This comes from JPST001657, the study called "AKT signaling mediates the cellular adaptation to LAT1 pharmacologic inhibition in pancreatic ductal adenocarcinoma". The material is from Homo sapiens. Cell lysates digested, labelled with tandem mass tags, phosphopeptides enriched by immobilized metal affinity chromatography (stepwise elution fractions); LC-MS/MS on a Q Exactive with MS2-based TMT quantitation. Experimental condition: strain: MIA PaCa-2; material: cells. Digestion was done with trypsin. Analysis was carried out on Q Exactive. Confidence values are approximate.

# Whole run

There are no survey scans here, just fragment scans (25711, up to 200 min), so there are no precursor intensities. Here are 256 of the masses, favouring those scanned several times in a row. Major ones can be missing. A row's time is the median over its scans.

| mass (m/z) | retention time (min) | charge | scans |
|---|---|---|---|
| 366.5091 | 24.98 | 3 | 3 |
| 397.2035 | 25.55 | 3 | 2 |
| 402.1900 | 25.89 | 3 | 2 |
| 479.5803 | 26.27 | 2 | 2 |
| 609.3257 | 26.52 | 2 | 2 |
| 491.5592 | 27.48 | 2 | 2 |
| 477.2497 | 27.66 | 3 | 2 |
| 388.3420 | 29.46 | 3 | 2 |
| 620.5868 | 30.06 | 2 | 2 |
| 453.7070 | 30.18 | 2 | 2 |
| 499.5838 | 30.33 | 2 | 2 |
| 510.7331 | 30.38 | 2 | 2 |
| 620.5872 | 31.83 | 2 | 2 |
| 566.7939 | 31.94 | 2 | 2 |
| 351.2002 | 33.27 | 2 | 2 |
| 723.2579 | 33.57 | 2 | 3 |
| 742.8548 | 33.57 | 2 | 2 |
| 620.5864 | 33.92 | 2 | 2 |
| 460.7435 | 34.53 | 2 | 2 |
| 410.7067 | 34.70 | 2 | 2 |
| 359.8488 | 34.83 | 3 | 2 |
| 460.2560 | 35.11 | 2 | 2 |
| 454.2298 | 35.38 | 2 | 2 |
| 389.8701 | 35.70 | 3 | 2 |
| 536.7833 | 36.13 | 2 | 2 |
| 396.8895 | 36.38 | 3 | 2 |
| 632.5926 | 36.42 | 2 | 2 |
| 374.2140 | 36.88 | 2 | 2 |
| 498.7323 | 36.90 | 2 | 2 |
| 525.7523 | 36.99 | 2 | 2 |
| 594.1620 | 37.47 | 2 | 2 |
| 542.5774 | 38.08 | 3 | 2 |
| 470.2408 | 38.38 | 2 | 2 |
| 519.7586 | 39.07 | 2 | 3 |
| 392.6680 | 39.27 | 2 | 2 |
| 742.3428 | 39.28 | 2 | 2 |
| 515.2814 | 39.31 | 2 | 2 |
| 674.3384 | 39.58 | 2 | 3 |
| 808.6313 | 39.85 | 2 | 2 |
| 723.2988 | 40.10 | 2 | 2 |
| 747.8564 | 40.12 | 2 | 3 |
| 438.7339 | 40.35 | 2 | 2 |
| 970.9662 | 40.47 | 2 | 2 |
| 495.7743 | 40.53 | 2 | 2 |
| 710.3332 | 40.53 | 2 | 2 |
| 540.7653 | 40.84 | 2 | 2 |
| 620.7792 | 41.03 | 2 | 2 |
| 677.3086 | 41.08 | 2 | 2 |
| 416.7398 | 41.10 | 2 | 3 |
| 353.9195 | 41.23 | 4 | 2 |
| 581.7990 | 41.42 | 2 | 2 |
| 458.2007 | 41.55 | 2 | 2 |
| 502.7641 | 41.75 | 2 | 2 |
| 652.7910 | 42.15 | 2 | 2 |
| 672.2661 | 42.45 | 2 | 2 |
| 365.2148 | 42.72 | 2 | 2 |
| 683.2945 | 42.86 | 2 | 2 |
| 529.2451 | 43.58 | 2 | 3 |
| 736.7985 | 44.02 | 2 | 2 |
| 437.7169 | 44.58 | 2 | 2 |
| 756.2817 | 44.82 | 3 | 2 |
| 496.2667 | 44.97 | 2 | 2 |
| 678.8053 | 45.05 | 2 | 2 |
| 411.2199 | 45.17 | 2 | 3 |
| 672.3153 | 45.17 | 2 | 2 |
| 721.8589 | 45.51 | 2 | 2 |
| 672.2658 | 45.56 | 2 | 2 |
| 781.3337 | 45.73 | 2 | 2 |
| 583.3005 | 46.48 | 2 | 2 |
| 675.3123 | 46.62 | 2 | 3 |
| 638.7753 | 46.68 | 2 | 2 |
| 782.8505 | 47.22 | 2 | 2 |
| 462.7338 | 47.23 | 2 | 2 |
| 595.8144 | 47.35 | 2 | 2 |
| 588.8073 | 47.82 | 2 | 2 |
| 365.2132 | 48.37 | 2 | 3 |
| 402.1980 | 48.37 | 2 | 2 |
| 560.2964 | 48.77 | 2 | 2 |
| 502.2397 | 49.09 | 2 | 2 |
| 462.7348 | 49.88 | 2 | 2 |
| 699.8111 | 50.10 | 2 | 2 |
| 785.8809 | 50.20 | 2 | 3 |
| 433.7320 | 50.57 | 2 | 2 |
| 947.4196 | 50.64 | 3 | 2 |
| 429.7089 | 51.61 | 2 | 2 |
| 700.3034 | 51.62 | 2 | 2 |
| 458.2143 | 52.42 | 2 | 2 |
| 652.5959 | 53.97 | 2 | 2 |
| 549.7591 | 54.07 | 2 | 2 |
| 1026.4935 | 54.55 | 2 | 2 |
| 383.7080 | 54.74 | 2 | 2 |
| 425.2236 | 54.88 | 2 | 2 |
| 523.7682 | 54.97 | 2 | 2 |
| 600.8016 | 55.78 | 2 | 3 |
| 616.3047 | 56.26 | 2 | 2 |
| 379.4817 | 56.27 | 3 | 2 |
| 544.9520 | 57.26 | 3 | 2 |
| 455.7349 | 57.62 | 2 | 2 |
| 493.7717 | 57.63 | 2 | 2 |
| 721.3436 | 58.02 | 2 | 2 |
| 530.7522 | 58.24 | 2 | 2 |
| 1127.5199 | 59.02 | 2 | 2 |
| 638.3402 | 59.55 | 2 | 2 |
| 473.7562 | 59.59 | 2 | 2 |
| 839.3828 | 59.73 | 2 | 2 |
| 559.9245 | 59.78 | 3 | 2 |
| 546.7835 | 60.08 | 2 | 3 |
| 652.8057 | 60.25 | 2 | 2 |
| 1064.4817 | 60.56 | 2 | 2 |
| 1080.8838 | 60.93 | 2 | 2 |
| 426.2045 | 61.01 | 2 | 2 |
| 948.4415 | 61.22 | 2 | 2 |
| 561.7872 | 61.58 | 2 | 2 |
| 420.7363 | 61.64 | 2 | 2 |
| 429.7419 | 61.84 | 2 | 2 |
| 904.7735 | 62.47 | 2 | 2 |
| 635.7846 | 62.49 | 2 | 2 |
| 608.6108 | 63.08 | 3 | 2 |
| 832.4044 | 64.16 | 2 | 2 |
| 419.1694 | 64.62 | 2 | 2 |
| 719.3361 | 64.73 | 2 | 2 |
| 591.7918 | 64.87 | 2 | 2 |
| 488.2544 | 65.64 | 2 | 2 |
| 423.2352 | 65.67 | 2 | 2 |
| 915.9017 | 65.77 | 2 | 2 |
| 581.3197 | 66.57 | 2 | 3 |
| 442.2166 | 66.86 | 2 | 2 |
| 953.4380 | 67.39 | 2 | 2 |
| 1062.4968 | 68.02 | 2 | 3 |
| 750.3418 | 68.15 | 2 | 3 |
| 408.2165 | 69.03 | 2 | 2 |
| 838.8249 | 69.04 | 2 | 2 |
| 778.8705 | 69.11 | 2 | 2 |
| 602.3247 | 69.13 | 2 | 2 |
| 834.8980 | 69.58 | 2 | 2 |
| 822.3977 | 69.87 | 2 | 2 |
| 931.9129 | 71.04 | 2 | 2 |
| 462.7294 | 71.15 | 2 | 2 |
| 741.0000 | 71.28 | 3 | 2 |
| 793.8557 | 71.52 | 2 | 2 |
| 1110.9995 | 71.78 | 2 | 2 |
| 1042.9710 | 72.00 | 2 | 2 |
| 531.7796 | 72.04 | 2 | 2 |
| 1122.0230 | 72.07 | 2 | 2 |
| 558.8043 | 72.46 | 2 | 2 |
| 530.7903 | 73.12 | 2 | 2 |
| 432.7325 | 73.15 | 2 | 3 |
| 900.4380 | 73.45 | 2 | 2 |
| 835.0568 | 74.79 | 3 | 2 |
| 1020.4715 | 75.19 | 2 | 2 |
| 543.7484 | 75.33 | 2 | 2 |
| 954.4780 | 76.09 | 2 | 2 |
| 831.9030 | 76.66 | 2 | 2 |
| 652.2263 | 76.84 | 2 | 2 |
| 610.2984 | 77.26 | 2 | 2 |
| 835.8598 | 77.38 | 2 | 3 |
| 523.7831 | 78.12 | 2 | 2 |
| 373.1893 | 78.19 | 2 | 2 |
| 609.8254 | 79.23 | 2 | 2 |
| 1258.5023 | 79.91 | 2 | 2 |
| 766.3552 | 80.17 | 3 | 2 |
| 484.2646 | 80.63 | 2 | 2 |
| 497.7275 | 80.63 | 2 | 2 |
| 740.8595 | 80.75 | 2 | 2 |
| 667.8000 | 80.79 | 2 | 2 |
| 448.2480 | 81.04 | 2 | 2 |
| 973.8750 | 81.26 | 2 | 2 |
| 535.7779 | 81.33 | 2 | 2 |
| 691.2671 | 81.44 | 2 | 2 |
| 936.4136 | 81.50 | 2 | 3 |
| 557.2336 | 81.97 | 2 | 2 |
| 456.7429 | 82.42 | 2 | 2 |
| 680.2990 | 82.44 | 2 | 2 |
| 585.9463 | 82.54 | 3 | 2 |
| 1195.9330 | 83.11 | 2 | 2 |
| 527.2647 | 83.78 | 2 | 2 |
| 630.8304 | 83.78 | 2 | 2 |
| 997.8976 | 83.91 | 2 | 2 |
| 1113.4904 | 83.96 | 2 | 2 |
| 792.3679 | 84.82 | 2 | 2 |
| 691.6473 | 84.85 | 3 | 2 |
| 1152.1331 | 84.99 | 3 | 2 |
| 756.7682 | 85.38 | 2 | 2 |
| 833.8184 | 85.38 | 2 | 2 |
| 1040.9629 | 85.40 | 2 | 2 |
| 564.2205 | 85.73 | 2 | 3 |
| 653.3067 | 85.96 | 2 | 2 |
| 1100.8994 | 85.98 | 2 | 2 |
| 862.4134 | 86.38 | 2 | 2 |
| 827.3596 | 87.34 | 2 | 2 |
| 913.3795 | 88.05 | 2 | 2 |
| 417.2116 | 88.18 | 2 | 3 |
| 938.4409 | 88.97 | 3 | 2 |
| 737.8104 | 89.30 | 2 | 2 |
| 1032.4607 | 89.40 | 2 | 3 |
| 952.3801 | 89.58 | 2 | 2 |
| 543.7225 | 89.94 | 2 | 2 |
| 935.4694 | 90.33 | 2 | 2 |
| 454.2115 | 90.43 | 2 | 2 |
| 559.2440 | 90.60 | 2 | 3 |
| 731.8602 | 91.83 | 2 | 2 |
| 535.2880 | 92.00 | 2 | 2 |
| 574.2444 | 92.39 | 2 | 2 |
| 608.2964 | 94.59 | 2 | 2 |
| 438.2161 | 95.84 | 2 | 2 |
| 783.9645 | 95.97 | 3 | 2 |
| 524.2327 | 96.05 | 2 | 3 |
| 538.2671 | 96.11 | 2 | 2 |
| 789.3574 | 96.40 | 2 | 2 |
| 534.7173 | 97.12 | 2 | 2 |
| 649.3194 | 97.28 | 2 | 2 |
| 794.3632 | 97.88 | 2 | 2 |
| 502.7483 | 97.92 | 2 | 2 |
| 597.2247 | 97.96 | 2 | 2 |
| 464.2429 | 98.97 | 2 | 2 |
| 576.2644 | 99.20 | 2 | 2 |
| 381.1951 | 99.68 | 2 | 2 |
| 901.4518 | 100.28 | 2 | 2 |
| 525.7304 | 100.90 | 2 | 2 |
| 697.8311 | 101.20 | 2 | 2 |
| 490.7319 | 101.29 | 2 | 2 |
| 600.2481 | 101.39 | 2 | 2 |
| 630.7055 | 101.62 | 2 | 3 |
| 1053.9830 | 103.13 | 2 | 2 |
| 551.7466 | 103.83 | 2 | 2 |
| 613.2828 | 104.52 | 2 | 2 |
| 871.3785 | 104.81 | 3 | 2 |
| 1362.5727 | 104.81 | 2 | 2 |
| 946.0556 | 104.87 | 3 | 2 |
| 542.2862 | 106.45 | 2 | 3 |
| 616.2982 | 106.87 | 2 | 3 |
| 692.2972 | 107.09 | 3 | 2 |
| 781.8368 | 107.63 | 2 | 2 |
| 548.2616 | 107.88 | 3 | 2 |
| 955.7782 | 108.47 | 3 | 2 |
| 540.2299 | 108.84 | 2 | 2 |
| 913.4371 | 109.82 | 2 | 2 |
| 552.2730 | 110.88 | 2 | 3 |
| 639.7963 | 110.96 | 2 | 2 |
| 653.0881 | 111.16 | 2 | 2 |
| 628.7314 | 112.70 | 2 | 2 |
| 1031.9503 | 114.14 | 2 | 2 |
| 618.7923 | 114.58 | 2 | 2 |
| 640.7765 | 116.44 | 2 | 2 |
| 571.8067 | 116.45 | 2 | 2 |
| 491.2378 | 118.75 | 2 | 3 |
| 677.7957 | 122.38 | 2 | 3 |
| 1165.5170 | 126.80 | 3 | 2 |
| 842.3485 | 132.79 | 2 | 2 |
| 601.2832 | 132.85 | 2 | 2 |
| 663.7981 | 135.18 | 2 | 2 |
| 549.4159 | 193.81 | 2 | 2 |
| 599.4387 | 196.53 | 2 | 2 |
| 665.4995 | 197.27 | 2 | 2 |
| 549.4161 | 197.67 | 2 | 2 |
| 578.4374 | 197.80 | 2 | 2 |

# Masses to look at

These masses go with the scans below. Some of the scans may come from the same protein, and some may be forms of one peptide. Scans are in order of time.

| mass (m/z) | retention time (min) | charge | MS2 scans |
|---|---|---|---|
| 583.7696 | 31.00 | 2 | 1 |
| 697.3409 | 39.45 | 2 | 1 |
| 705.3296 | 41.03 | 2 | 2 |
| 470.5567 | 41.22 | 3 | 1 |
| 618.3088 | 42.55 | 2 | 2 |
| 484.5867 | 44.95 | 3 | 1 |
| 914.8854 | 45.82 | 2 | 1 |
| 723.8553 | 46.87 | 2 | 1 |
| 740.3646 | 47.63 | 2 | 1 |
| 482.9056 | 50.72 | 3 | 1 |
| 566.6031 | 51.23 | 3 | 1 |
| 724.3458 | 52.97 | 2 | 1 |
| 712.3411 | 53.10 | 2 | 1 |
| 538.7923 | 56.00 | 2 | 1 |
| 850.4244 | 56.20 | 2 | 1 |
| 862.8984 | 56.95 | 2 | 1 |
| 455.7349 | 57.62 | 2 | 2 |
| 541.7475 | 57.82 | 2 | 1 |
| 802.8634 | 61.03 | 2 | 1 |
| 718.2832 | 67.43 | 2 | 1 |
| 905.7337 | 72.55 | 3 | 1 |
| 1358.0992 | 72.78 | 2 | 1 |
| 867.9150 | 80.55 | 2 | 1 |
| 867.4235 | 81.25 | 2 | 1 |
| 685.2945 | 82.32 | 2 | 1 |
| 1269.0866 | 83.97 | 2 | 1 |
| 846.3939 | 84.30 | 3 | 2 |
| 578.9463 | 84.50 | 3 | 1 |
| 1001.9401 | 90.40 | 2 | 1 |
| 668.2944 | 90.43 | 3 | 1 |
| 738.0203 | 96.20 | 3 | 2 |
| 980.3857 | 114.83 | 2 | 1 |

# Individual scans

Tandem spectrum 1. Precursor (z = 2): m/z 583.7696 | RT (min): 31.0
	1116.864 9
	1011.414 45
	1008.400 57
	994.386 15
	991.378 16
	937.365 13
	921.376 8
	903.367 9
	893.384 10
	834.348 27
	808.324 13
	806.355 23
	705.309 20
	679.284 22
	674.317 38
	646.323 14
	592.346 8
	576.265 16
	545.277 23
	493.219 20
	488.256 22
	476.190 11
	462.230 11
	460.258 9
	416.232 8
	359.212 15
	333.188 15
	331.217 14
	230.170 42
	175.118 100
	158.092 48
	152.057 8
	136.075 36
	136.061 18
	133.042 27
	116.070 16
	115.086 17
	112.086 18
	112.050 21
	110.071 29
What each peak is:
y1+ +R	175.118
y3+ +SA	333.188
y4+ +C(+57.02)	493.219
y6+ +GE	679.284
y7+ +E	808.324
b1+ +(+229.16)-E	359.212
b2+ +E	488.256
b3+ +G	545.277
b4+ +E	674.317
b5+ +C(+57.02)	834.348
b6+ +S	921.376
y1-NH3+	158.092
y4-NH3+	476.190
b6-H2O+	903.367
a1+	331.217
a2+	460.258
a4+	646.323
a5+	806.355
a6+	893.384
imm R-NH3	112.086
imm C(cam)	133.042
intact tag	230.170
Matches:
1. (+229.16)-EEGEC(+57.02)SAR, probability 0.99
Source protein: Mitochondrial fission regulator 1 (MTFR1, Q15390)

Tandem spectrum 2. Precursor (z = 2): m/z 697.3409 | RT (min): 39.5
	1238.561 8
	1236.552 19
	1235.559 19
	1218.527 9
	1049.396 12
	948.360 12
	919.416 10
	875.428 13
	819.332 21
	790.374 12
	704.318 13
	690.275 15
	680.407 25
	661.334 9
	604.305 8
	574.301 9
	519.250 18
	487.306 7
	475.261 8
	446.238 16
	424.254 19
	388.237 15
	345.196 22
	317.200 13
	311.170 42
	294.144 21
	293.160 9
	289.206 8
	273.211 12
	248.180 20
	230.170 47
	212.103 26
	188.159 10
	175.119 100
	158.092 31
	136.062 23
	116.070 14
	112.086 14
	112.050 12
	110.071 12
What each peak is:
y1+ +R	175.119
y5+	475.261
y6+ +E	604.305
b1+ +(+229.16)-S	317.200
b2+ +E	446.238
b3+ +Q	574.301
b4+ +S	661.334
b5+ +E	790.374
b6+ +E	919.416
y1-NH3+	158.092
y6-NH3++	294.144
a1+	289.206
imm R-NH3	112.086
intact tag	230.170
Matches:
1. (+229.16)-SEQSEESVGGR, probability 0.99
Source protein: LIM domain and actin-binding protein 1 (LIMA1, Q9UHB6)

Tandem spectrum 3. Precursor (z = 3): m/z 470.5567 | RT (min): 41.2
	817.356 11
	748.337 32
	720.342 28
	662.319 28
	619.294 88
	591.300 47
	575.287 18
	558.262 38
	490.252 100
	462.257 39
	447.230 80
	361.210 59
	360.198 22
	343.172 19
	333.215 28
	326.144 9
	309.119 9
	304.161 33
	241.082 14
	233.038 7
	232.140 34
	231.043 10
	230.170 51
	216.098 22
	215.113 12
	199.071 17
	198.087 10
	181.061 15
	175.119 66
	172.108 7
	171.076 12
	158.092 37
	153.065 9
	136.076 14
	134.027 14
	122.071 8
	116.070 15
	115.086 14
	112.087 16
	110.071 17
What each peak is:
y1+ +R	175.119
y2+ +G	232.140
y3+ +Q	360.198
y4+ +S	447.230
y5+ +Q	575.287
y6+ +S	662.319
b1+ +(+229.16)-M	361.210
b2+ +E	490.252
b3+ +E	619.294
b4+ +E	748.337
y1-NH3+	158.092
y2-NH3+	215.113
y3-NH3+	343.172
y5-NH3+	558.262
b5-H2O+	817.356
a1+	333.215
a2+	462.257
a3+	591.300
a4+	720.342
int SQ-H2O	198.087
int SQ	216.098
imm R-NH3	112.087
intact tag	230.170
Matches:
1. (+229.16)-MEEESQSQGR, probability 0.99
Source protein: Structural maintenance of chromosomes protein 1A (SMC1A, Q14683)

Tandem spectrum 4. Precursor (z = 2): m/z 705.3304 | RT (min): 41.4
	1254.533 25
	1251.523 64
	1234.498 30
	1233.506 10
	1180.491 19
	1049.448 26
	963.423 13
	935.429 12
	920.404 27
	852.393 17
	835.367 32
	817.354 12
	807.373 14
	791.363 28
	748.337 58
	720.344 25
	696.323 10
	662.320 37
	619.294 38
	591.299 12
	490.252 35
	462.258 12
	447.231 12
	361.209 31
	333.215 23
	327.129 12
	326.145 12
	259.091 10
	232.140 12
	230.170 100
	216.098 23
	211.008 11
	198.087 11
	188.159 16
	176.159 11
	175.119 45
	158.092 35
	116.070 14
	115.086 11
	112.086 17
Same neutral mass as scan 3, at another charge and at about the same time. Recurring here: scan 3's b1+, b2+, b3+, b4+, y1+, y2+, y4+ and y6+.
What each peak is:
y1+ +R	175.119
y2+ +G	232.140
y4+ +SQ	447.231
y6+ +SQ	662.320
y7+ +E	791.363
y8+ +E	920.404
y9+ +E	1049.448
b1+ +(+229.16)-M	361.209
b2+ +E	490.252
b3+ +E	619.294
b4+ +E	748.337
b5+ +S	835.367
b6+ +Q	963.423
y1-NH3+	158.092
b5-H2O+	817.354
a1+	333.215
a2+	462.258
a3+	591.299
a4+	720.344
a5+	807.373
a6+	935.429
p-H2O++	696.323
int SQ-H2O	198.087
int SQ	216.098
int EE	259.091
imm R-NH3	112.086
intact tag	230.170
Matches:
1. (+229.16)-MEEESQSQGR, probability 0.99
Source protein: Structural maintenance of chromosomes protein 1A (SMC1A, Q14683)

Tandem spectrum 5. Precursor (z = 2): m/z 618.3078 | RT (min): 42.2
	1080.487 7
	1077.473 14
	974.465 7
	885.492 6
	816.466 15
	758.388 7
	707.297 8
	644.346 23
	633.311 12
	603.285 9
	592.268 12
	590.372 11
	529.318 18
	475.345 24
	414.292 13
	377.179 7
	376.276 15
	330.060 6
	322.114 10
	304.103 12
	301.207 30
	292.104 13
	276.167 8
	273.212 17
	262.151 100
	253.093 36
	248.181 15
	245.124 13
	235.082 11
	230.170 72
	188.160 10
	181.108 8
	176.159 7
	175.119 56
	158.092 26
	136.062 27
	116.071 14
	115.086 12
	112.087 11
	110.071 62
What each peak is: -
Matches: unidentified

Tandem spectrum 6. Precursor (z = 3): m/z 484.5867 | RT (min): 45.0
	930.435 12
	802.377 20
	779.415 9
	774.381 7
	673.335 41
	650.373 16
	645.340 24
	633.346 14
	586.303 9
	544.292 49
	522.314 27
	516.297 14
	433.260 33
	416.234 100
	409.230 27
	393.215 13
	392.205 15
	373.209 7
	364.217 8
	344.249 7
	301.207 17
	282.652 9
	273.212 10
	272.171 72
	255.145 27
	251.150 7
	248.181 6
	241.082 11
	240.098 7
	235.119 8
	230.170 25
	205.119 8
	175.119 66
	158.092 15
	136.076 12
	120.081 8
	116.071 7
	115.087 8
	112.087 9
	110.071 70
What each peak is:
y1+ +R	175.119
y2+ +P	272.171
y3+ +H	409.230
y3++	205.119
y4+ +I	522.314
y5+ +Q	650.373
y6+ +E	779.415
b1+ +(+229.16)-A	301.207
b2+ +D	416.234
b3+ +Q	544.292
b4+ +E	673.335
b5+ +E	802.377
b6+ +Q	930.435
y1-NH3+	158.092
y2-NH3+	255.145
y3-NH3+	392.205
y5-NH3+	633.346
a1+	273.212
a3+	516.297
a4+	645.340
a5+	774.381
int HP	235.119
int IH	251.150
imm H	110.071
imm R-NH3	112.087
intact tag	230.170
Matches:
1. (+229.16)-ADQEEQIHPR, probability 0.99
Source protein: LIM domain and actin-binding protein 1 (LIMA1, Q9UHB6)

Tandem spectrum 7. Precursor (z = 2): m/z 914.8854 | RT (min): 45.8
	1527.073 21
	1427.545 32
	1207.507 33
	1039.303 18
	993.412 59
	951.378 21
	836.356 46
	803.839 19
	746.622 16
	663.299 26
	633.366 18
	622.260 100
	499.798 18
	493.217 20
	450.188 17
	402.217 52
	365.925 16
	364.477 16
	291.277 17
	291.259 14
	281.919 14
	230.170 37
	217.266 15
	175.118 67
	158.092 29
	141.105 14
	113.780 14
What each peak is:
y1+ +R	175.118
y4+ +C(+57.02)SA	493.217
y5+ +E	622.260
y7+ +VD	836.356
y8+ +D	951.378
y12+	1427.545
b2+ +(+229.16)-GD	402.217
b4+ +TC(+57.02)	663.299
b7+ +QSD	993.412
b9+ +VD	1207.507
y1-NH3+	158.092
intact tag	230.170
Matches:
1. (+229.16)-GDTC(+57.02)QSDVDEC(+57.02)SAR, probability 0.99
Source protein: Epidermal growth factor-like protein 7 (EGFL7, Q9UHF1)

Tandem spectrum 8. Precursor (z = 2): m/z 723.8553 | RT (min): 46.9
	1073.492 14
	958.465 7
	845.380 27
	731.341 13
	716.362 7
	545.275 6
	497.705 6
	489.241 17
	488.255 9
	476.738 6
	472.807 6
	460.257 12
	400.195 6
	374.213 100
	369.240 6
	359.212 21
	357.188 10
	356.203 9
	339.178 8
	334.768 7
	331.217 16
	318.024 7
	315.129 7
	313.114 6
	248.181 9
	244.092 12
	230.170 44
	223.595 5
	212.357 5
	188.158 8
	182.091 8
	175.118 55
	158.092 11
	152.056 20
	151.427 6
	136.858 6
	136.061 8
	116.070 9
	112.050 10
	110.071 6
What each peak is:
y1+ +R	175.118
y3+ +QA	374.213
y4+ +D	489.241
y6+ +NL	716.362
b1+ +(+229.16)-E	359.212
b2+ +E	488.255
b3+ +G	545.275
b5+ +GE	731.341
b6+ +N	845.380
b7+ +L	958.465
b8+ +D	1073.492
y1-NH3+	158.092
y3-H2O+	356.203
y3-NH3+	357.188
a1+	331.217
a2+	460.257
int EN	244.092
int DQA	315.129
intact tag	230.170
Matches:
1. (+229.16)-EEGGENLDQAR, probability 0.99
Source protein: Annexin A6 (ANXA6, P08133)

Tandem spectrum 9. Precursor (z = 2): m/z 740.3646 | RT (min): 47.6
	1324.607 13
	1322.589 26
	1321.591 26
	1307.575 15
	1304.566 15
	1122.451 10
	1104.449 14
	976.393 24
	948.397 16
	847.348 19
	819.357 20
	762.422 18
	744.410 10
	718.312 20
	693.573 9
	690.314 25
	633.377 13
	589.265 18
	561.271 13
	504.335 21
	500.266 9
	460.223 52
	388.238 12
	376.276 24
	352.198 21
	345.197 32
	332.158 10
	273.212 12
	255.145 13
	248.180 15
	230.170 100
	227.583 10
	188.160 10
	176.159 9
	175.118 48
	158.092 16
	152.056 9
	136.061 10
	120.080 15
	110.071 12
What each peak is:
y1+ +K(+229.16)	376.276
y2+ +Q	504.335
y3+ +E	633.377
y4+ +E	762.422
b1+ +(+229.16)-D	345.197
b2+ +D	460.223
b3+ +E	589.265
b4+ +E	718.312
b5+ +E	847.348
b6+ +E	976.393
b7+ +Q	1104.449
y4-H2O+	744.410
a3+	561.271
a4+	690.314
a5+	819.357
a6+	948.397
intact tag	230.170
Matches:
1. (+229.16)-DDEEEEQK(+229.16), probability 0.99
Source protein: Beta-catenin-like protein 1 (CTNNBL1, Q8WYA6)

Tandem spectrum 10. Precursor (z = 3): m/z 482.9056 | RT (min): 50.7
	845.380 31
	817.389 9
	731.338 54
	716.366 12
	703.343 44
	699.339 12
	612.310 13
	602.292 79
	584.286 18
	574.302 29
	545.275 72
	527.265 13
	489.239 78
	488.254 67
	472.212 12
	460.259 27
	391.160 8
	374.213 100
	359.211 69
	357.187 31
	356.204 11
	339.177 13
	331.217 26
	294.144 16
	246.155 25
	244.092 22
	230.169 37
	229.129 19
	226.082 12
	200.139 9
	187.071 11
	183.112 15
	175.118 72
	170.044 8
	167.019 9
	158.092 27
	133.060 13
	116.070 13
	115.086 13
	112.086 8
The same neutral mass as scan 8, in a different charge state, but 4 min later. Recurring here: that scan's b2+, b3+, b5+, b6+, y1+, y3+, y4+ and y6+.
What each peak is:
y1+ +R	175.118
y2+ +A	246.155
y3+ +Q	374.213
y4+ +D	489.239
y6+ +NL	716.366
b1+ +(+229.16)-E	359.211
b2+ +E	488.254
b3+ +G	545.275
b4+ +G	602.292
b5+ +E	731.338
b6+ +N	845.380
y1-NH3+	158.092
y2-NH3+	229.129
y3-H2O+	356.204
y3-NH3+	357.187
y4-NH3+	472.212
y6-NH3+	699.339
b3-H2O+	527.265
b4-H2O+	584.286
a1+	331.217
a2+	460.259
a4+	574.302
a5+	703.343
a6+	817.389
int EG	187.071
int EN-H2O	226.082
int EN	244.092
imm R-NH3	112.086
intact tag	230.169
Matches:
1. (+229.16)-EEGGENLDQAR, probability 0.99
Source protein: Annexin A6 (ANXA6, P08133)

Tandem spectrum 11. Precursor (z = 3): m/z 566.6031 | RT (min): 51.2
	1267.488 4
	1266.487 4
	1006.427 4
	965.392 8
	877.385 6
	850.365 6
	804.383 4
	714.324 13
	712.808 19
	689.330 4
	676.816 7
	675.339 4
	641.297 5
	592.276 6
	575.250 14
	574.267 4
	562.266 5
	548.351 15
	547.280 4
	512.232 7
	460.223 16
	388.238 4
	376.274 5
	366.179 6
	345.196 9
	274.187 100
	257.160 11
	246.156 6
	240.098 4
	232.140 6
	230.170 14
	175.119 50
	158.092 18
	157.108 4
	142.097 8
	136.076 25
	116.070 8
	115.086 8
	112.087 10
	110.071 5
What each peak is:
y1+ +R	175.119
y2+ +V	274.187
y5+ +ASD	547.280
y6+ +Q	675.339
y7+ +E	804.383
b1+ +(+229.16)-D	345.196
b2+ +D	460.223
b3+ +D	575.250
b4++ +R	366.179
b6++ +YE	512.232
b10++	712.808
y1-H2O+	157.108
y1-NH3+	158.092
y2-NH3+	257.160
b4-NH3+	714.324
b5-NH3+	877.385
b6-NH3+	1006.427
imm R-NH3	112.087
imm Y	136.076
intact tag	230.170
Matches:
1. (+229.16)-DDDRYEQASDVR, probability 0.99
Source protein: Transcription initiation factor TFIID subunit 4 (TAF4, O00268)

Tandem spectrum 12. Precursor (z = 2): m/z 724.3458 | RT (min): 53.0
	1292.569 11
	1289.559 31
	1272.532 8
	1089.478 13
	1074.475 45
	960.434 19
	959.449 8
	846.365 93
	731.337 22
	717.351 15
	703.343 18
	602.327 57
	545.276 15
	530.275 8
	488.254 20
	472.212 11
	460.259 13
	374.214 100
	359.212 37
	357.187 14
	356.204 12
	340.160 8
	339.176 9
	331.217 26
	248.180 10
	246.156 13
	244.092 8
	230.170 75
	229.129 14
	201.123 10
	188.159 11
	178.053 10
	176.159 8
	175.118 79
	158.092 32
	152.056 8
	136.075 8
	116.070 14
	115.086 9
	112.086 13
Against scan 8, this peptide measures about 0.98 Da heavier. The peaks in common include that scan's b1+, b2+, b3+, b5+, y1+ and y3+. Moved by the same mass: that scan's b6+ to 846.365, b7+ to 959.449, b8+ to 1074.475, y6+ to 717.351.
What each peak is:
y1+ +R	175.118
y2+ +A	246.156
y3+ +Q	374.214
y5+ +LD	602.327
y6+ +N(+0.98)	717.351
y9+ +GGE	960.434
y10+ +E	1089.478
b1+ +(+229.16)-E	359.212
b2+ +E	488.254
b3+ +G	545.276
b5+ +GE	731.337
b6+ +N(+0.98)	846.365
b7+ +L	959.449
b8+ +D	1074.475
y1-NH3+	158.092
y2-NH3+	229.129
y3-H2O+	356.204
y3-NH3+	357.187
y4-NH3+	472.212
a1+	331.217
a2+	460.259
a5+	703.343
int DQ	244.092
imm R-NH3	112.086
intact tag	230.170
Matches:
1. (+229.16)-EEGGEN(+0.98)LDQAR, probability 0.99
Source protein: Annexin A6 (ANXA6, P08133)

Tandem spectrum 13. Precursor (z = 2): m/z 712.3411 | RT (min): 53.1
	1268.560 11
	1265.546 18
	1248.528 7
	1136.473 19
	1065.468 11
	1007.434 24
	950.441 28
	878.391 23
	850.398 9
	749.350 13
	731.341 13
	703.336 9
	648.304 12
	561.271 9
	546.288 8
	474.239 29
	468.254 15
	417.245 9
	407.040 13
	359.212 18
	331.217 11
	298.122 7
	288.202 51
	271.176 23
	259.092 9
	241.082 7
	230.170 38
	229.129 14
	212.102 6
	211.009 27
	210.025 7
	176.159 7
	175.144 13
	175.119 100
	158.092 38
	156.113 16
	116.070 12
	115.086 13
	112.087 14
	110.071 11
What each peak is:
y1+ +R	175.119
y2+ +L	288.202
y3+ +E	417.245
y4+ +E	546.288
y8+	950.441
y9+ +D	1065.468
b1+ +(+229.16)-E	359.212
b2+ +D	474.239
b3+ +S	561.271
b4+ +S	648.304
b5+ +T	749.350
b6+ +E	878.391
b7+ +E	1007.434
b8+ +E	1136.473
y1-NH3+	158.092
y2-NH3+	271.176
b5-H2O+	731.341
a1+	331.217
a6+	850.398
p-H2O++	703.336
int EE-H2O	241.082
int EE	259.092
imm R-NH3	112.087
intact tag	230.170
Matches:
1. (+229.16)-EDSSTEEELR, probability 0.99
Source protein: Protein SERAC1 (SERAC1, Q96JX3)

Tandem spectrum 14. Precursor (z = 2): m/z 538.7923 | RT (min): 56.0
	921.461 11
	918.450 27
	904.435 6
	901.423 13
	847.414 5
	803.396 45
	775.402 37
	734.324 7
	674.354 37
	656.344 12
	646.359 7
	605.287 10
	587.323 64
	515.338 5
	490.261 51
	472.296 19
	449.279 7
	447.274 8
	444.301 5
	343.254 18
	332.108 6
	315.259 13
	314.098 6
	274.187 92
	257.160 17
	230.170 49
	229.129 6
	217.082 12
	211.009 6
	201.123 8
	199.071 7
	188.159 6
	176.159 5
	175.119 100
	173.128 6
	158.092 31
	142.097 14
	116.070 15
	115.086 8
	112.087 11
What each peak is:
y1+ +R	175.119
y2+ +V	274.187
y4+ +SE	490.261
y5+ +D	605.287
y6+ +E	734.324
b1+ +(+229.16)-L	343.254
b2+ +E	472.296
b3+ +D	587.323
b4+ +S	674.354
b5+ +E	803.396
y1-NH3+	158.092
y2-NH3+	257.160
b4-H2O+	656.344
a1+	315.259
a2+	444.301
a4+	646.359
a5+	775.402
int SE-H2O	199.071
int SE	217.082
int EDS-H2O	314.098
int EDS	332.108
imm R-NH3	112.087
intact tag	230.170
Matches:
1. (+229.16)-LEDSEVR, probability 0.99
Source protein: Cell cycle and apoptosis regulator protein 2 (CCAR2, Q8N163)

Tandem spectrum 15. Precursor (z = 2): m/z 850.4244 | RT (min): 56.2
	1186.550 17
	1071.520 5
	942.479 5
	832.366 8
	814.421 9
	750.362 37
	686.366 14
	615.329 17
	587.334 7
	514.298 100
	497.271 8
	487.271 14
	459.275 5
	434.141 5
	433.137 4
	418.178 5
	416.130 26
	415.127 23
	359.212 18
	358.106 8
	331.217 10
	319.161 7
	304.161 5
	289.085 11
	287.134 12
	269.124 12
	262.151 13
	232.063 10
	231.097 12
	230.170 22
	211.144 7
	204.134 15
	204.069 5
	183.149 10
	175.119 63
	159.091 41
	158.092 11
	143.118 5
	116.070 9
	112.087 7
What each peak is:
y1+ +R	175.119
y2+ +E	304.161
y4+ +PI	514.298
b1+ +(+229.16)-E	359.212
b2+ +Q	487.271
b3+ +Q	615.329
b4+ +A	686.366
b5+ +Q	814.421
b6+ +Q	942.479
b7+ +E	1071.520
b8+ +D	1186.550
y1-NH3+	158.092
y2-NH3+	287.134
y4-NH3+	497.271
a1+	331.217
a2+	459.275
a3+	587.334
int PI-CO	183.149
int PI	211.144
imm R-NH3	112.087
intact tag	230.170
Matches:
1. (+229.16)-EQQAQQEDPIER, probability 0.99
Source protein: Rab GTPase-activating protein 1 (RABGAP1, Q9Y3P9)

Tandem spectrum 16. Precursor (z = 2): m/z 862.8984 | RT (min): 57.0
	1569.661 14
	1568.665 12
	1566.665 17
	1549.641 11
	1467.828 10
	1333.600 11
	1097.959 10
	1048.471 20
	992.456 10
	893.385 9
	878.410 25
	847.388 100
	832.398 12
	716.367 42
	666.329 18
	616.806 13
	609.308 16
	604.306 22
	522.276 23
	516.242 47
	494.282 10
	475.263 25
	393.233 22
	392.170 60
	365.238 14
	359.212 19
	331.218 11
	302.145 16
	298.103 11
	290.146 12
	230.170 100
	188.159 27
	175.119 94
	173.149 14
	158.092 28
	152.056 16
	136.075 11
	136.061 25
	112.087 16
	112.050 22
What each peak is:
y1+ +R	175.119
y5+	475.263
y6+ +E	604.306
y9+ +GGE	847.388
b1+ +(+229.16)-Y	393.233
b2+ +E	522.276
b3+ +S	609.308
b4+ +G	666.329
b6+ +PD	878.410
b8+ +GG	992.456
y1-NH3+	158.092
y3-NH3+	302.145
a1+	365.238
a2+	494.282
imm R-NH3	112.087
imm Y	136.075
intact tag	230.170
Matches:
1. (+229.16)-YESGPDGGEEGVSGR, probability 0.99
Source protein: a variant or close relative of Isoform J of Kinesin light chain 1 (KLC1, Q07866-4)

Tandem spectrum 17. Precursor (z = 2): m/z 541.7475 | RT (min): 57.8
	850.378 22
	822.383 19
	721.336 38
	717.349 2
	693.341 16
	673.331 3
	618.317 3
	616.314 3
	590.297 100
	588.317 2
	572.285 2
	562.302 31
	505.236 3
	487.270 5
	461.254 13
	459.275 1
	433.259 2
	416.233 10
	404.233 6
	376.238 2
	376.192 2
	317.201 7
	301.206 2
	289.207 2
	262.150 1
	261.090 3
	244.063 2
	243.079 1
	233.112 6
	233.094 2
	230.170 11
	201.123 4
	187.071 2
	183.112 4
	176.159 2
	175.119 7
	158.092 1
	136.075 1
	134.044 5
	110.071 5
What each peak is:
y1+ +D	134.044
y2+ +V	233.112
b1+ +(+229.16)-S	317.201
b2+ +S	404.233
b3+ +G	461.254
b4+ +E	590.297
b5+ +M	721.336
b6+ +E	850.378
b4-H2O+	572.285
a1+	289.207
a2+	376.238
a3+	433.259
a4+	562.302
a5+	693.341
a6+	822.383
int GE	187.071
int EM-CO	233.094
int EM-H2O	243.079
int EM	261.090
intact tag	230.170
Matches:
1. (+229.16)-SSGEMEVD, probability 0.99
Source protein: Heat shock 70 kDa protein 4L (HSPA4L, O95757)

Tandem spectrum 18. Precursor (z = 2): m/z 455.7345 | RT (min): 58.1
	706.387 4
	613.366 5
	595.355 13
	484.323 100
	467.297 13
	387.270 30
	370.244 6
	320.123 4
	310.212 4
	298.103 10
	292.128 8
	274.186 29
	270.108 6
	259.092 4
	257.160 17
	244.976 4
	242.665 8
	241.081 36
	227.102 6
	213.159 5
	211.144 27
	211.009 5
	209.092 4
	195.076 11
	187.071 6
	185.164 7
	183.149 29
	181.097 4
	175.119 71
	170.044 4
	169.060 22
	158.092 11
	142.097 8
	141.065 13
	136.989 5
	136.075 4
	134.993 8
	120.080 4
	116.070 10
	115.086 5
What each peak is: -
Matches: none found

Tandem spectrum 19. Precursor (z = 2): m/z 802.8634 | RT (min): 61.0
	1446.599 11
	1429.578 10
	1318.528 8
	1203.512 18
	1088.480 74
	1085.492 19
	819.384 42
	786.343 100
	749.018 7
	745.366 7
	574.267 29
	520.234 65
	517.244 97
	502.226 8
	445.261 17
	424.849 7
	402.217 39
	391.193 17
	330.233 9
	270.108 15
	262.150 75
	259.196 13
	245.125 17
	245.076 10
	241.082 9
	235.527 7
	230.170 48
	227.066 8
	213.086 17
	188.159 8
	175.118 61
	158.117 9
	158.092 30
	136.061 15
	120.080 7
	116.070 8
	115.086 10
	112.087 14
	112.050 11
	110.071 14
What each peak is:
y1+ +R	175.118
y2+ +S	262.150
y3+ +E	391.193
y4+ +E	520.234
y7+ +IAD	819.384
y10+ +GPD	1088.480
y11+ +D	1203.512
y12+ +D	1318.528
b2+ +(+229.16)-GD	402.217
b3+ +D	517.244
b4+ +G	574.267
b6+ +PD	786.343
b9+ +IAD	1085.492
y1-NH3+	158.092
y2-NH3+	245.125
y4-H2O+	502.226
a1+	259.196
int PD	213.086
int DE-H2O	227.066
int DE	245.076
int DGP	270.108
imm R-NH3	112.087
intact tag	230.170
Matches:
1. (+229.16)-GDDGPDIADEESR, probability 0.99
Source protein: Histone-lysine N-methyltransferase 2D (KMT2D, O14686)

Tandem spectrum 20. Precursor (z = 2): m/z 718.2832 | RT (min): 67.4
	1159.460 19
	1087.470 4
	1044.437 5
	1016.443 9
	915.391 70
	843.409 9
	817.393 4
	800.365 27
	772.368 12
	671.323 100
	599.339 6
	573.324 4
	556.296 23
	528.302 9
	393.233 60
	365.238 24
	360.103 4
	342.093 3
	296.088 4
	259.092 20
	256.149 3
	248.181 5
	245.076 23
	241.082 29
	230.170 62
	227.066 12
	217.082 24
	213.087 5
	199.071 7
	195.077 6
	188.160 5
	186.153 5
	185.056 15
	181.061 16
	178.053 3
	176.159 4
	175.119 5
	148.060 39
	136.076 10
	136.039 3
What each peak is:
y1+ +E	148.060
b1+ +(+229.16)-Y	393.233
b2+ +Y	556.296
b3+ +D	671.323
b4+ +E	800.365
b5+ +D	915.391
b6+ +E	1044.437
b7+ +D	1159.460
y2-H2O+	259.092
a1+	365.238
a2+	528.302
a4+	772.368
a6+	1016.443
int DE-CO	217.082
int DE-H2O	227.066
int DE	245.076
int DED-H2O	342.093
int DED	360.103
imm Y	136.076
intact tag	230.170
Matches:
1. (+229.16)-YYDEDEDEE, probability 0.99
Source protein: LIM domain and actin-binding protein 1 (LIMA1, Q9UHB6)

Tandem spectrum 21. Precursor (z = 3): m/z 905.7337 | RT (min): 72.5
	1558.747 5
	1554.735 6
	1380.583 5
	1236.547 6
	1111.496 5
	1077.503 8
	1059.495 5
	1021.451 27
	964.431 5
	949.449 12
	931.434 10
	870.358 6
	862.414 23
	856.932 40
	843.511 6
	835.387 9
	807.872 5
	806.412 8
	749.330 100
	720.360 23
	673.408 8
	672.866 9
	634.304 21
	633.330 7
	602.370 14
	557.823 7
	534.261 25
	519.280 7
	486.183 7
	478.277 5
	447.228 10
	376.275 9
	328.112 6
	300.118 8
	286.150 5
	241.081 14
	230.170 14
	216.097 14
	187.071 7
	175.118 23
What each peak is:
y1+ +R	175.118
y4+ +GSQ	447.228
y5+ +S	534.261
y6+ +V	633.330
y7+ +S	720.360
y8+ +D	835.387
y9+ +E	964.431
y10+ +G	1021.451
y12+ +SQ	1236.547
y14+ +GS	1380.583
b3+ +(+229.16)-GTM	519.280
b4+ +D	634.304
b5+ +D	749.330
b6+ +I	862.414
b7+ +S	949.449
b8+ +Q	1077.503
y2-NH3+	286.150
b7-H2O+	931.434
b8-H2O+	1059.495
int EG	187.071
int SQ	216.097
intact tag	230.170
Matches:
1. (+229.16)-GTMDDISQEEGSSQGEDSVSGSQR, probability 0.99
Source protein: Structural maintenance of chromosomes protein 1A (SMC1A, Q14683)

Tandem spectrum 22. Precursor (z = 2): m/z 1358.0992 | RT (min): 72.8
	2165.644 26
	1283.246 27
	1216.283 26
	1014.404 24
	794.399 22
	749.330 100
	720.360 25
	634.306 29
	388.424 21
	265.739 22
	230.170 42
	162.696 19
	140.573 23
The same neutral mass as scan 21, in a different charge state and at about the same time. Shared peaks include that scan's b4+, b5+ and y7+.
What each peak is:
y7+	720.360
b4+	634.306
b5+ +D	749.330
intact tag	230.170
Matches:
1. (+229.16)-GTMDDISQEEGSSQGEDSVSGSQR, probability 0.60
Source protein: Structural maintenance of chromosomes protein 1A (SMC1A, Q14683), if the peptide is right

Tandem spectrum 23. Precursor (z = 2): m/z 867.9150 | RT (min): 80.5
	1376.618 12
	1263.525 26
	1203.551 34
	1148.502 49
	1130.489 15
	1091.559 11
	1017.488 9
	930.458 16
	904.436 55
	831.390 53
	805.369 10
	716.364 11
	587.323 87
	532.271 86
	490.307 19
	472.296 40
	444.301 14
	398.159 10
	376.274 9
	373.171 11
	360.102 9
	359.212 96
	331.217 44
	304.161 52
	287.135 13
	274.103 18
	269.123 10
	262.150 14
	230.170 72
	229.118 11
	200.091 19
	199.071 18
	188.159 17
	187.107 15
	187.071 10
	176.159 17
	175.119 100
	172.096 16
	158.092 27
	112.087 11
What each peak is:
y1+ +R	175.119
y2+ +E	304.161
y4+ +VE	532.271
y7+ +SAD	805.369
y8+ +V	904.436
y10+ +ED	1148.502
y11+ +N(+0.98)	1263.525
y12+ +L	1376.618
b1+ +(+229.16)-E	359.212
b2+ +L	472.296
b3+ +N(+0.98)	587.323
b4+ +E	716.364
b5+ +D	831.390
b6+ +V	930.458
b7+ +S	1017.488
b9+ +AD	1203.551
y1-NH3+	158.092
y2-NH3+	287.135
y10-H2O+	1130.489
a1+	331.217
a2+	444.301
int AD	187.071
int VS	187.107
int LN(+0.98)	229.118
int SAD	274.103
int N(+0.98)ED	360.102
int DVSA	373.171
imm R-NH3	112.087
intact tag	230.170
Matches:
1. (+229.16)-ELN(+0.98)EDVSADVEER, probability 0.99
Source protein: Gem-associated protein 5 (GEMIN5, Q8TEQ6)

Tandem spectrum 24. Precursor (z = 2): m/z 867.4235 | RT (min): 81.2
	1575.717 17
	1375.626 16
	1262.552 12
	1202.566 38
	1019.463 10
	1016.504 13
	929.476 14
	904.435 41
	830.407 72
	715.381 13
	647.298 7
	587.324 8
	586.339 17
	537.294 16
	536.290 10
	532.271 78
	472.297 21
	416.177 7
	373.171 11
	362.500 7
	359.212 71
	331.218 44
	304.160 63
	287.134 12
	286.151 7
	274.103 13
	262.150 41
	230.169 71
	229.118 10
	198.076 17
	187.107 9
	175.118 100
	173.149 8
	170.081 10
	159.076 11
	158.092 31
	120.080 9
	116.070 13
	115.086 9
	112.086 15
Against scan 23, this peptide measures about 0.98 Da lighter. Recurring here: scan 23's b1+, b2+, y1+, y2+, y4+ and y8+. Shifted by that mass: that scan's b3+ to 586.339, b4+ to 715.381, b5+ to 830.407, b6+ to 929.476, b7+ to 1016.504.
What each peak is:
y1+ +R	175.118
y2+ +E	304.160
y4+ +VE	532.271
y5+ +D	647.298
y8+ +VSA	904.435
y9+ +D	1019.463
y11+ +NE	1262.552
y12+ +L	1375.626
b1+ +(+229.16)-E	359.212
b2+ +L	472.297
b3+ +N	586.339
b4+ +E	715.381
b5+ +D	830.407
b6+ +V	929.476
b7+ +S	1016.504
b9+ +AD	1202.566
y1-NH3+	158.092
y2-H2O+	286.151
y2-NH3+	287.134
y3-NH3+	416.177
a1+	331.218
int SA	159.076
int VS	187.107
int VE	229.118
int SAD	274.103
int DVSA	373.171
imm R-NH3	112.086
intact tag	230.169
Matches:
1. (+229.16)-ELNEDVSADVEER, probability 0.99
Source protein: Gem-associated protein 5 (GEMIN5, Q8TEQ6)

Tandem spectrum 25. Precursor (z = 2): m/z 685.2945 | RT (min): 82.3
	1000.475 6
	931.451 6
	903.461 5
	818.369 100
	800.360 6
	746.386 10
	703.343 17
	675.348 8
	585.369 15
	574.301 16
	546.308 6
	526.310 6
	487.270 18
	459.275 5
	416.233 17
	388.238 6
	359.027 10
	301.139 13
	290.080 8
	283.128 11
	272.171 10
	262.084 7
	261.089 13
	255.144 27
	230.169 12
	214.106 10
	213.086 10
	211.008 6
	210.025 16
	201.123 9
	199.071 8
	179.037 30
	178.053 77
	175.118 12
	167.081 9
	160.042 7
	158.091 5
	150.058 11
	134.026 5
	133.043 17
What each peak is:
y1+ +M	150.058
b2+ +(+229.16)-GE	416.233
b3+ +A	487.270
b4+ +S	574.301
b5+ +E	703.343
b6+ +D	818.369
b7+ +L	931.451
y2-H2O+	261.089
b6-H2O+	800.360
a2+	388.238
a3+	459.275
a4+	546.308
a5+	675.348
a7+	903.461
imm C(cam)	133.043
intact tag	230.169
Matches:
1. (+229.16)-GEASEDLC(+57.02)EM, probability 0.99
Source protein: Cell cycle and apoptosis regulator protein 2 (CCAR2, Q8N163)

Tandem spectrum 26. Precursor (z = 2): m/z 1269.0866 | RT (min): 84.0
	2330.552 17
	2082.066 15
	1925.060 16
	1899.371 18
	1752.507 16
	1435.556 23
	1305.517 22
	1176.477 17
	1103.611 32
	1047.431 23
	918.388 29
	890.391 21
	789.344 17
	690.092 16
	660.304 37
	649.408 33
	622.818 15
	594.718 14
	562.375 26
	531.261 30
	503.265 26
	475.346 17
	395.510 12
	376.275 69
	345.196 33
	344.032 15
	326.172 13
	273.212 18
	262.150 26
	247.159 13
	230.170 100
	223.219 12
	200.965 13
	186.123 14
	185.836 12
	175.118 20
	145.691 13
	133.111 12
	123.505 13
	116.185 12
What each peak is:
y1+ +K(+229.16)	376.275
y2+ +V	475.346
y3+ +S	562.375
y4+ +S	649.408
y8+	1103.611
b1+ +(+229.16)-D	345.196
b3+ +GE	531.261
b4+ +E	660.304
b5+ +E	789.344
b6+ +E	918.388
b7+ +E	1047.431
b8+ +E	1176.477
b9+ +E	1305.517
a3+	503.265
a6+	890.391
int PLD	326.172
intact tag	230.170
Matches:
1. (+229.16)-DGEEEEEEEEPLDESSVK(+229.16), probability 0.99
Source protein: Beta-catenin-like protein 1 (CTNNBL1, Q8WYA6)

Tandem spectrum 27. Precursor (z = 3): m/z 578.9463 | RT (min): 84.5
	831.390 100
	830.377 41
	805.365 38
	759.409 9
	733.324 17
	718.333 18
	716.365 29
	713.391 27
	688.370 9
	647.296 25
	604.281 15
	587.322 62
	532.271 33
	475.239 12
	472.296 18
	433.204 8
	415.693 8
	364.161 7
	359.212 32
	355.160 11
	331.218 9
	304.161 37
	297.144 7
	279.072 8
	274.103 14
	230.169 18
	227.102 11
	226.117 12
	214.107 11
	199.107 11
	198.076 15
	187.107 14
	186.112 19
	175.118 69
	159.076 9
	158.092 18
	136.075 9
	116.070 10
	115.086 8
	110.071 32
Same neutral mass as scan 23, at another charge, but 4 min later. Shared peaks include scan 23's b2+, b3+, b4+, b5+, y1+, y2+, y4+ and y7+.
What each peak is:
y1+ +R	175.118
y2+ +E	304.161
y3+ +E	433.204
y4+ +V	532.271
y5+ +D	647.296
y6+ +A	718.333
y7+ +S	805.365
b1+ +(+229.16)-E	359.212
b2+ +L	472.296
b3+ +N(+0.98)	587.322
b4+ +E	716.365
b5+ +D	831.390
y1-NH3+	158.092
a1+	331.218
a4+	688.370
int SA	159.076
int VS	187.107
int SAD	274.103
intact tag	230.169
Matches:
1. (+229.16)-ELN(+0.98)EDVSADVEER, probability 0.99
Source protein: Gem-associated protein 5 (GEMIN5, Q8TEQ6)

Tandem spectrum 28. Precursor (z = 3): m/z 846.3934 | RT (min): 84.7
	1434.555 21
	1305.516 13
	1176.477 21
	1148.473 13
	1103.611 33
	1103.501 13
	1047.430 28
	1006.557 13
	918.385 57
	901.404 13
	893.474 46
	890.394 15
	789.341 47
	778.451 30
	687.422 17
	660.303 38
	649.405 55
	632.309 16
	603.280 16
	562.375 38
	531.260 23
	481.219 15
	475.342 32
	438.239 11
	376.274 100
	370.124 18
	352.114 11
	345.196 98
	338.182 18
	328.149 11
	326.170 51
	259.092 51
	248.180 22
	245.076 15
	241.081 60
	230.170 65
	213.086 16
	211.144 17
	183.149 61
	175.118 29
The same neutral mass as scan 26, in a different charge state. Shared peaks include that scan's b7+, b8+, b9+, y1+, y2+, y3+, y4+ and y8+.
What each peak is:
y1+ +K(+229.16)	376.274
y2+ +V	475.342
y3+ +S	562.375
y4+ +S	649.405
y5+ +E	778.451
y6+ +D	893.474
y7+ +L	1006.557
y8+ +P	1103.611
b1+ +(+229.16)-D	345.196
b3+ +GE	531.260
b4+ +E	660.303
b5+ +E	789.341
b6+ +E	918.385
b7+ +E	1047.430
b8+ +E	1176.477
b9+ +E	1305.516
b10+ +E	1434.555
y6-H2O++	438.239
a4+	632.309
a6+	890.394
a8+	1148.473
int PL-CO	183.149
int PL	211.144
int EE-H2O	241.081
int DE	245.076
int EE	259.092
int PLD	326.170
intact tag	230.170
Matches:
1. (+229.16)-DGEEEEEEEEPLDESSVK(+229.16), probability 0.99
Source protein: Beta-catenin-like protein 1 (CTNNBL1, Q8WYA6)

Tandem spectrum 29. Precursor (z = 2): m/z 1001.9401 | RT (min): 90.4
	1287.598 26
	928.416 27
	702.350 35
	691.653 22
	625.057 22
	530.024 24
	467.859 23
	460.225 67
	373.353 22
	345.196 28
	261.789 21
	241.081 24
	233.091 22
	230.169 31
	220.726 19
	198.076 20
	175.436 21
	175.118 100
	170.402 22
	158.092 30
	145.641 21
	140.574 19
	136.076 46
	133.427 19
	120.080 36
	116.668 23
What each peak is:
y1+ +R	175.118
y7+	928.416
b1+ +(+229.16)-D	345.196
b2+ +D	460.225
b4+ +IE	702.350
y1-NH3+	158.092
imm F	120.080
imm Y	136.076
intact tag	230.169
Matches:
1. (+229.16)-DDIEEEDDQEAYFR, probability 0.90
Source protein: ATP-dependent RNA helicase DDX42 (DDX42, Q86XP3)

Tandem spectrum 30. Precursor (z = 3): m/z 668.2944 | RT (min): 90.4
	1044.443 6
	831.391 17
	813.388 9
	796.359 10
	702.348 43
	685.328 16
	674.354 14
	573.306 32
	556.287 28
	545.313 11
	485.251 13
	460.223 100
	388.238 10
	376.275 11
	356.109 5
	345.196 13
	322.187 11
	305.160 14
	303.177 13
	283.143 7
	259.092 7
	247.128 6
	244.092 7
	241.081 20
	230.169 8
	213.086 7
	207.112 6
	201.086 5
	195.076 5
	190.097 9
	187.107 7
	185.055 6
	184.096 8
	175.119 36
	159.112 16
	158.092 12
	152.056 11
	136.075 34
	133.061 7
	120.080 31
Same neutral mass as scan 29, at another charge and at about the same time. The peaks in common include scan 29's b1+, b2+, b4+ and y1+.
What each peak is:
y1+ +R	175.119
y2+ +F	322.187
y3+ +Y	485.251
y4+ +A	556.287
y5+ +E	685.328
y6+ +Q	813.388
b1+ +(+229.16)-D	345.196
b2+ +D	460.223
b3+ +I	573.306
b4+ +E	702.348
b5+ +E	831.391
y1-NH3+	158.092
y2-NH3+	305.160
y6-NH3+	796.359
a3+	545.313
a4+	674.354
int EA	201.086
int EE-H2O	241.081
int DQ	244.092
int EE	259.092
imm F	120.080
imm Y	136.075
intact tag	230.169
Matches:
1. (+229.16)-DDIEEEDDQEAYFR, probability 0.99
Source protein: ATP-dependent RNA helicase DDX42 (DDX42, Q86XP3)

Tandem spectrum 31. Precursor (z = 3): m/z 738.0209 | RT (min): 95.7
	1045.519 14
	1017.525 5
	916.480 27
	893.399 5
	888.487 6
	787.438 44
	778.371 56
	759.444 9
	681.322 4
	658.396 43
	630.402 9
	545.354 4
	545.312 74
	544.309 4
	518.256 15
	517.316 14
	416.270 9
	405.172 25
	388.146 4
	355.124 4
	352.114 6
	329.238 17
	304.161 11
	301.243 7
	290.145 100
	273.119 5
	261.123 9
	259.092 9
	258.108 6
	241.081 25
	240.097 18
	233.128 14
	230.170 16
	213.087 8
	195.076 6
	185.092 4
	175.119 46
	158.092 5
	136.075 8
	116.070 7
What each peak is: -
Matches: no reliable match

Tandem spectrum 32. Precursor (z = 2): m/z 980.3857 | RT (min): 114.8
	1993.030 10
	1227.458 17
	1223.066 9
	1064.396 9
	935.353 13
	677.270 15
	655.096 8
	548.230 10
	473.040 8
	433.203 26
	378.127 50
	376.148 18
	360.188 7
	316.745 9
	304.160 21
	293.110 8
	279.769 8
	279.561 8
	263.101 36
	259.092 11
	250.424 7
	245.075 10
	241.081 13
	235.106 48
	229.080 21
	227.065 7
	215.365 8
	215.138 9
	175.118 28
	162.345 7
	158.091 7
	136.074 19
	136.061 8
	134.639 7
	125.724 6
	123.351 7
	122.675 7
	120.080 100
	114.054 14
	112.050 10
What each peak is:
y1+ +R	175.118
y2+ +E	304.160
y3+ +E	433.203
y4+ +D	548.230
y5+ +E	677.270
y7+ +EE	935.353
y8+ +E	1064.396
y9+ +Y	1227.458
b1+ +(+42.01)-A	114.054
b2+ +D	229.080
b3+ +F	376.148
y1-NH3+	158.091
int DE-H2O	227.065
int DF-CO	235.106
int EE-H2O	241.081
int DE	245.075
int EE	259.092
int DF	263.101
int YE	293.110
int DFD	378.127
imm F	120.080
imm Y	136.074
Matches:
1. (+42.01)-ADFDEIYEEEEDEER, probability 0.99
Source protein: Cysteine-rich hydrophobic domain-containing protein 2 (CHIC2, Q9UKJ5)

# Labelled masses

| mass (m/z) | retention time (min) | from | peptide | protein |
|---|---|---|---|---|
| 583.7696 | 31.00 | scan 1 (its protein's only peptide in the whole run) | (+229.16)-EEGEC(+57.02)SAR | MTFR1 (rests on one peptide) |
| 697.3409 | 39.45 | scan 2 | (+229.16)-SEQSEESVGGR | LIMA1 |
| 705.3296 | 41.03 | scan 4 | (+229.16)-MEEESQSQGR | SMC1A |
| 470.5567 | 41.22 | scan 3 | (+229.16)-MEEESQSQGR | SMC1A |
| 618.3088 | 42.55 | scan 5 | not assigned | - |
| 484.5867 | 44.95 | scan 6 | (+229.16)-ADQEEQIHPR | LIMA1 |
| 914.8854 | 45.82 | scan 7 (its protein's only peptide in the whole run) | (+229.16)-GDTC(+57.02)QSDVDEC(+57.02)SAR | EGFL7 (rests on one peptide) |
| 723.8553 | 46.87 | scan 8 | (+229.16)-EEGGENLDQAR | ANXA6 |
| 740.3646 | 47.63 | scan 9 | (+229.16)-DDEEEEQK(+229.16) | CTNNBL1 |
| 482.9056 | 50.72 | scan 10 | (+229.16)-EEGGENLDQAR | ANXA6 |
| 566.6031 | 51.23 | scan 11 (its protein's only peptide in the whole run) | (+229.16)-DDDRYEQASDVR | TAF4 (rests on one peptide) |
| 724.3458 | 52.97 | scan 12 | (+229.16)-EEGGEN(+0.98)LDQAR | ANXA6 |
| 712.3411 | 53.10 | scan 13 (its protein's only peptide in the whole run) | (+229.16)-EDSSTEEELR | SERAC1 (rests on one peptide) |
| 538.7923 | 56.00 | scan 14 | (+229.16)-LEDSEVR | CCAR2 |
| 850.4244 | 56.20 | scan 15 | (+229.16)-EQQAQQEDPIER | RABGAP1 |
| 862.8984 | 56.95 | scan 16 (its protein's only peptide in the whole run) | (+229.16)-YESGPDGGEEGVSGR | a variant or close relative of KLC1 (rests on one peptide) |
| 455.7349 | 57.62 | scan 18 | not assigned | - |
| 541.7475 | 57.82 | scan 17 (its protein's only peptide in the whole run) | (+229.16)-SSGEMEVD | HSPA4L (rests on one peptide) |
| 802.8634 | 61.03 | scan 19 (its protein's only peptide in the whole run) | (+229.16)-GDDGPDIADEESR | KMT2D (rests on one peptide) |
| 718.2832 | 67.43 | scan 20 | (+229.16)-YYDEDEDEE | LIMA1 |
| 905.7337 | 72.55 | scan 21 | (+229.16)-GTMDDISQEEGSSQGEDSVSGSQR | SMC1A |
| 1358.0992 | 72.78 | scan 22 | (+229.16)-GTMDDISQEEGSSQGEDSVSGSQR (uncertain) | SMC1A, if the peptide is right |
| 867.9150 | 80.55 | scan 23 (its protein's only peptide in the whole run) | (+229.16)-ELN(+0.98)EDVSADVEER | GEMIN5 (rests on one peptide) |
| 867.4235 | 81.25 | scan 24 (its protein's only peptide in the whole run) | (+229.16)-ELNEDVSADVEER | GEMIN5 (rests on one peptide) |
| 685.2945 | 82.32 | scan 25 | (+229.16)-GEASEDLC(+57.02)EM | CCAR2 |
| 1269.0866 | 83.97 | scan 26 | (+229.16)-DGEEEEEEEEPLDESSVK(+229.16) | CTNNBL1 |
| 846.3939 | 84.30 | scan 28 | (+229.16)-DGEEEEEEEEPLDESSVK(+229.16) | CTNNBL1 |
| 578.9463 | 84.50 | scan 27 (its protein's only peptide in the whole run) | (+229.16)-ELN(+0.98)EDVSADVEER | GEMIN5 (rests on one peptide) |
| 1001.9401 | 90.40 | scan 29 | (+229.16)-DDIEEEDDQEAYFR | DDX42 |
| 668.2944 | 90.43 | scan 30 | (+229.16)-DDIEEEDDQEAYFR | DDX42 |
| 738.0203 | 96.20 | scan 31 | not assigned | - |
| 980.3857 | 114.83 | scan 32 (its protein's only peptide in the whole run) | (+42.01)-ADFDEIYEEEEDEER | CHIC2 (rests on one peptide) |

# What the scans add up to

- Scans 2, 6 and 20: 3 peptides of LIM domain and actin-binding protein 1 (LIMA1, Q9UHB6). These scans cover residues 118-127, 619-629 and 751-759 of its 759 residues.
- Scans 3, 4 and 21: 2 peptides of Structural maintenance of chromosomes protein 1A (SMC1A, Q14683). These scans cover residues 354-363 and 945-968 of its 1233 residues. Scan 22 may belong here too.
- Scans 9, 26 and 28: 2 peptides of Beta-catenin-like protein 1 (CTNNBL1, Q8WYA6). These scans cover residues 20-27 and 66-83 of its 563 residues.
- Scans 14 and 25: 2 peptides of Cell cycle and apoptosis regulator protein 2 (CCAR2, Q8N163). These scans cover residues 637-646 and 668-674 of its 923 residues.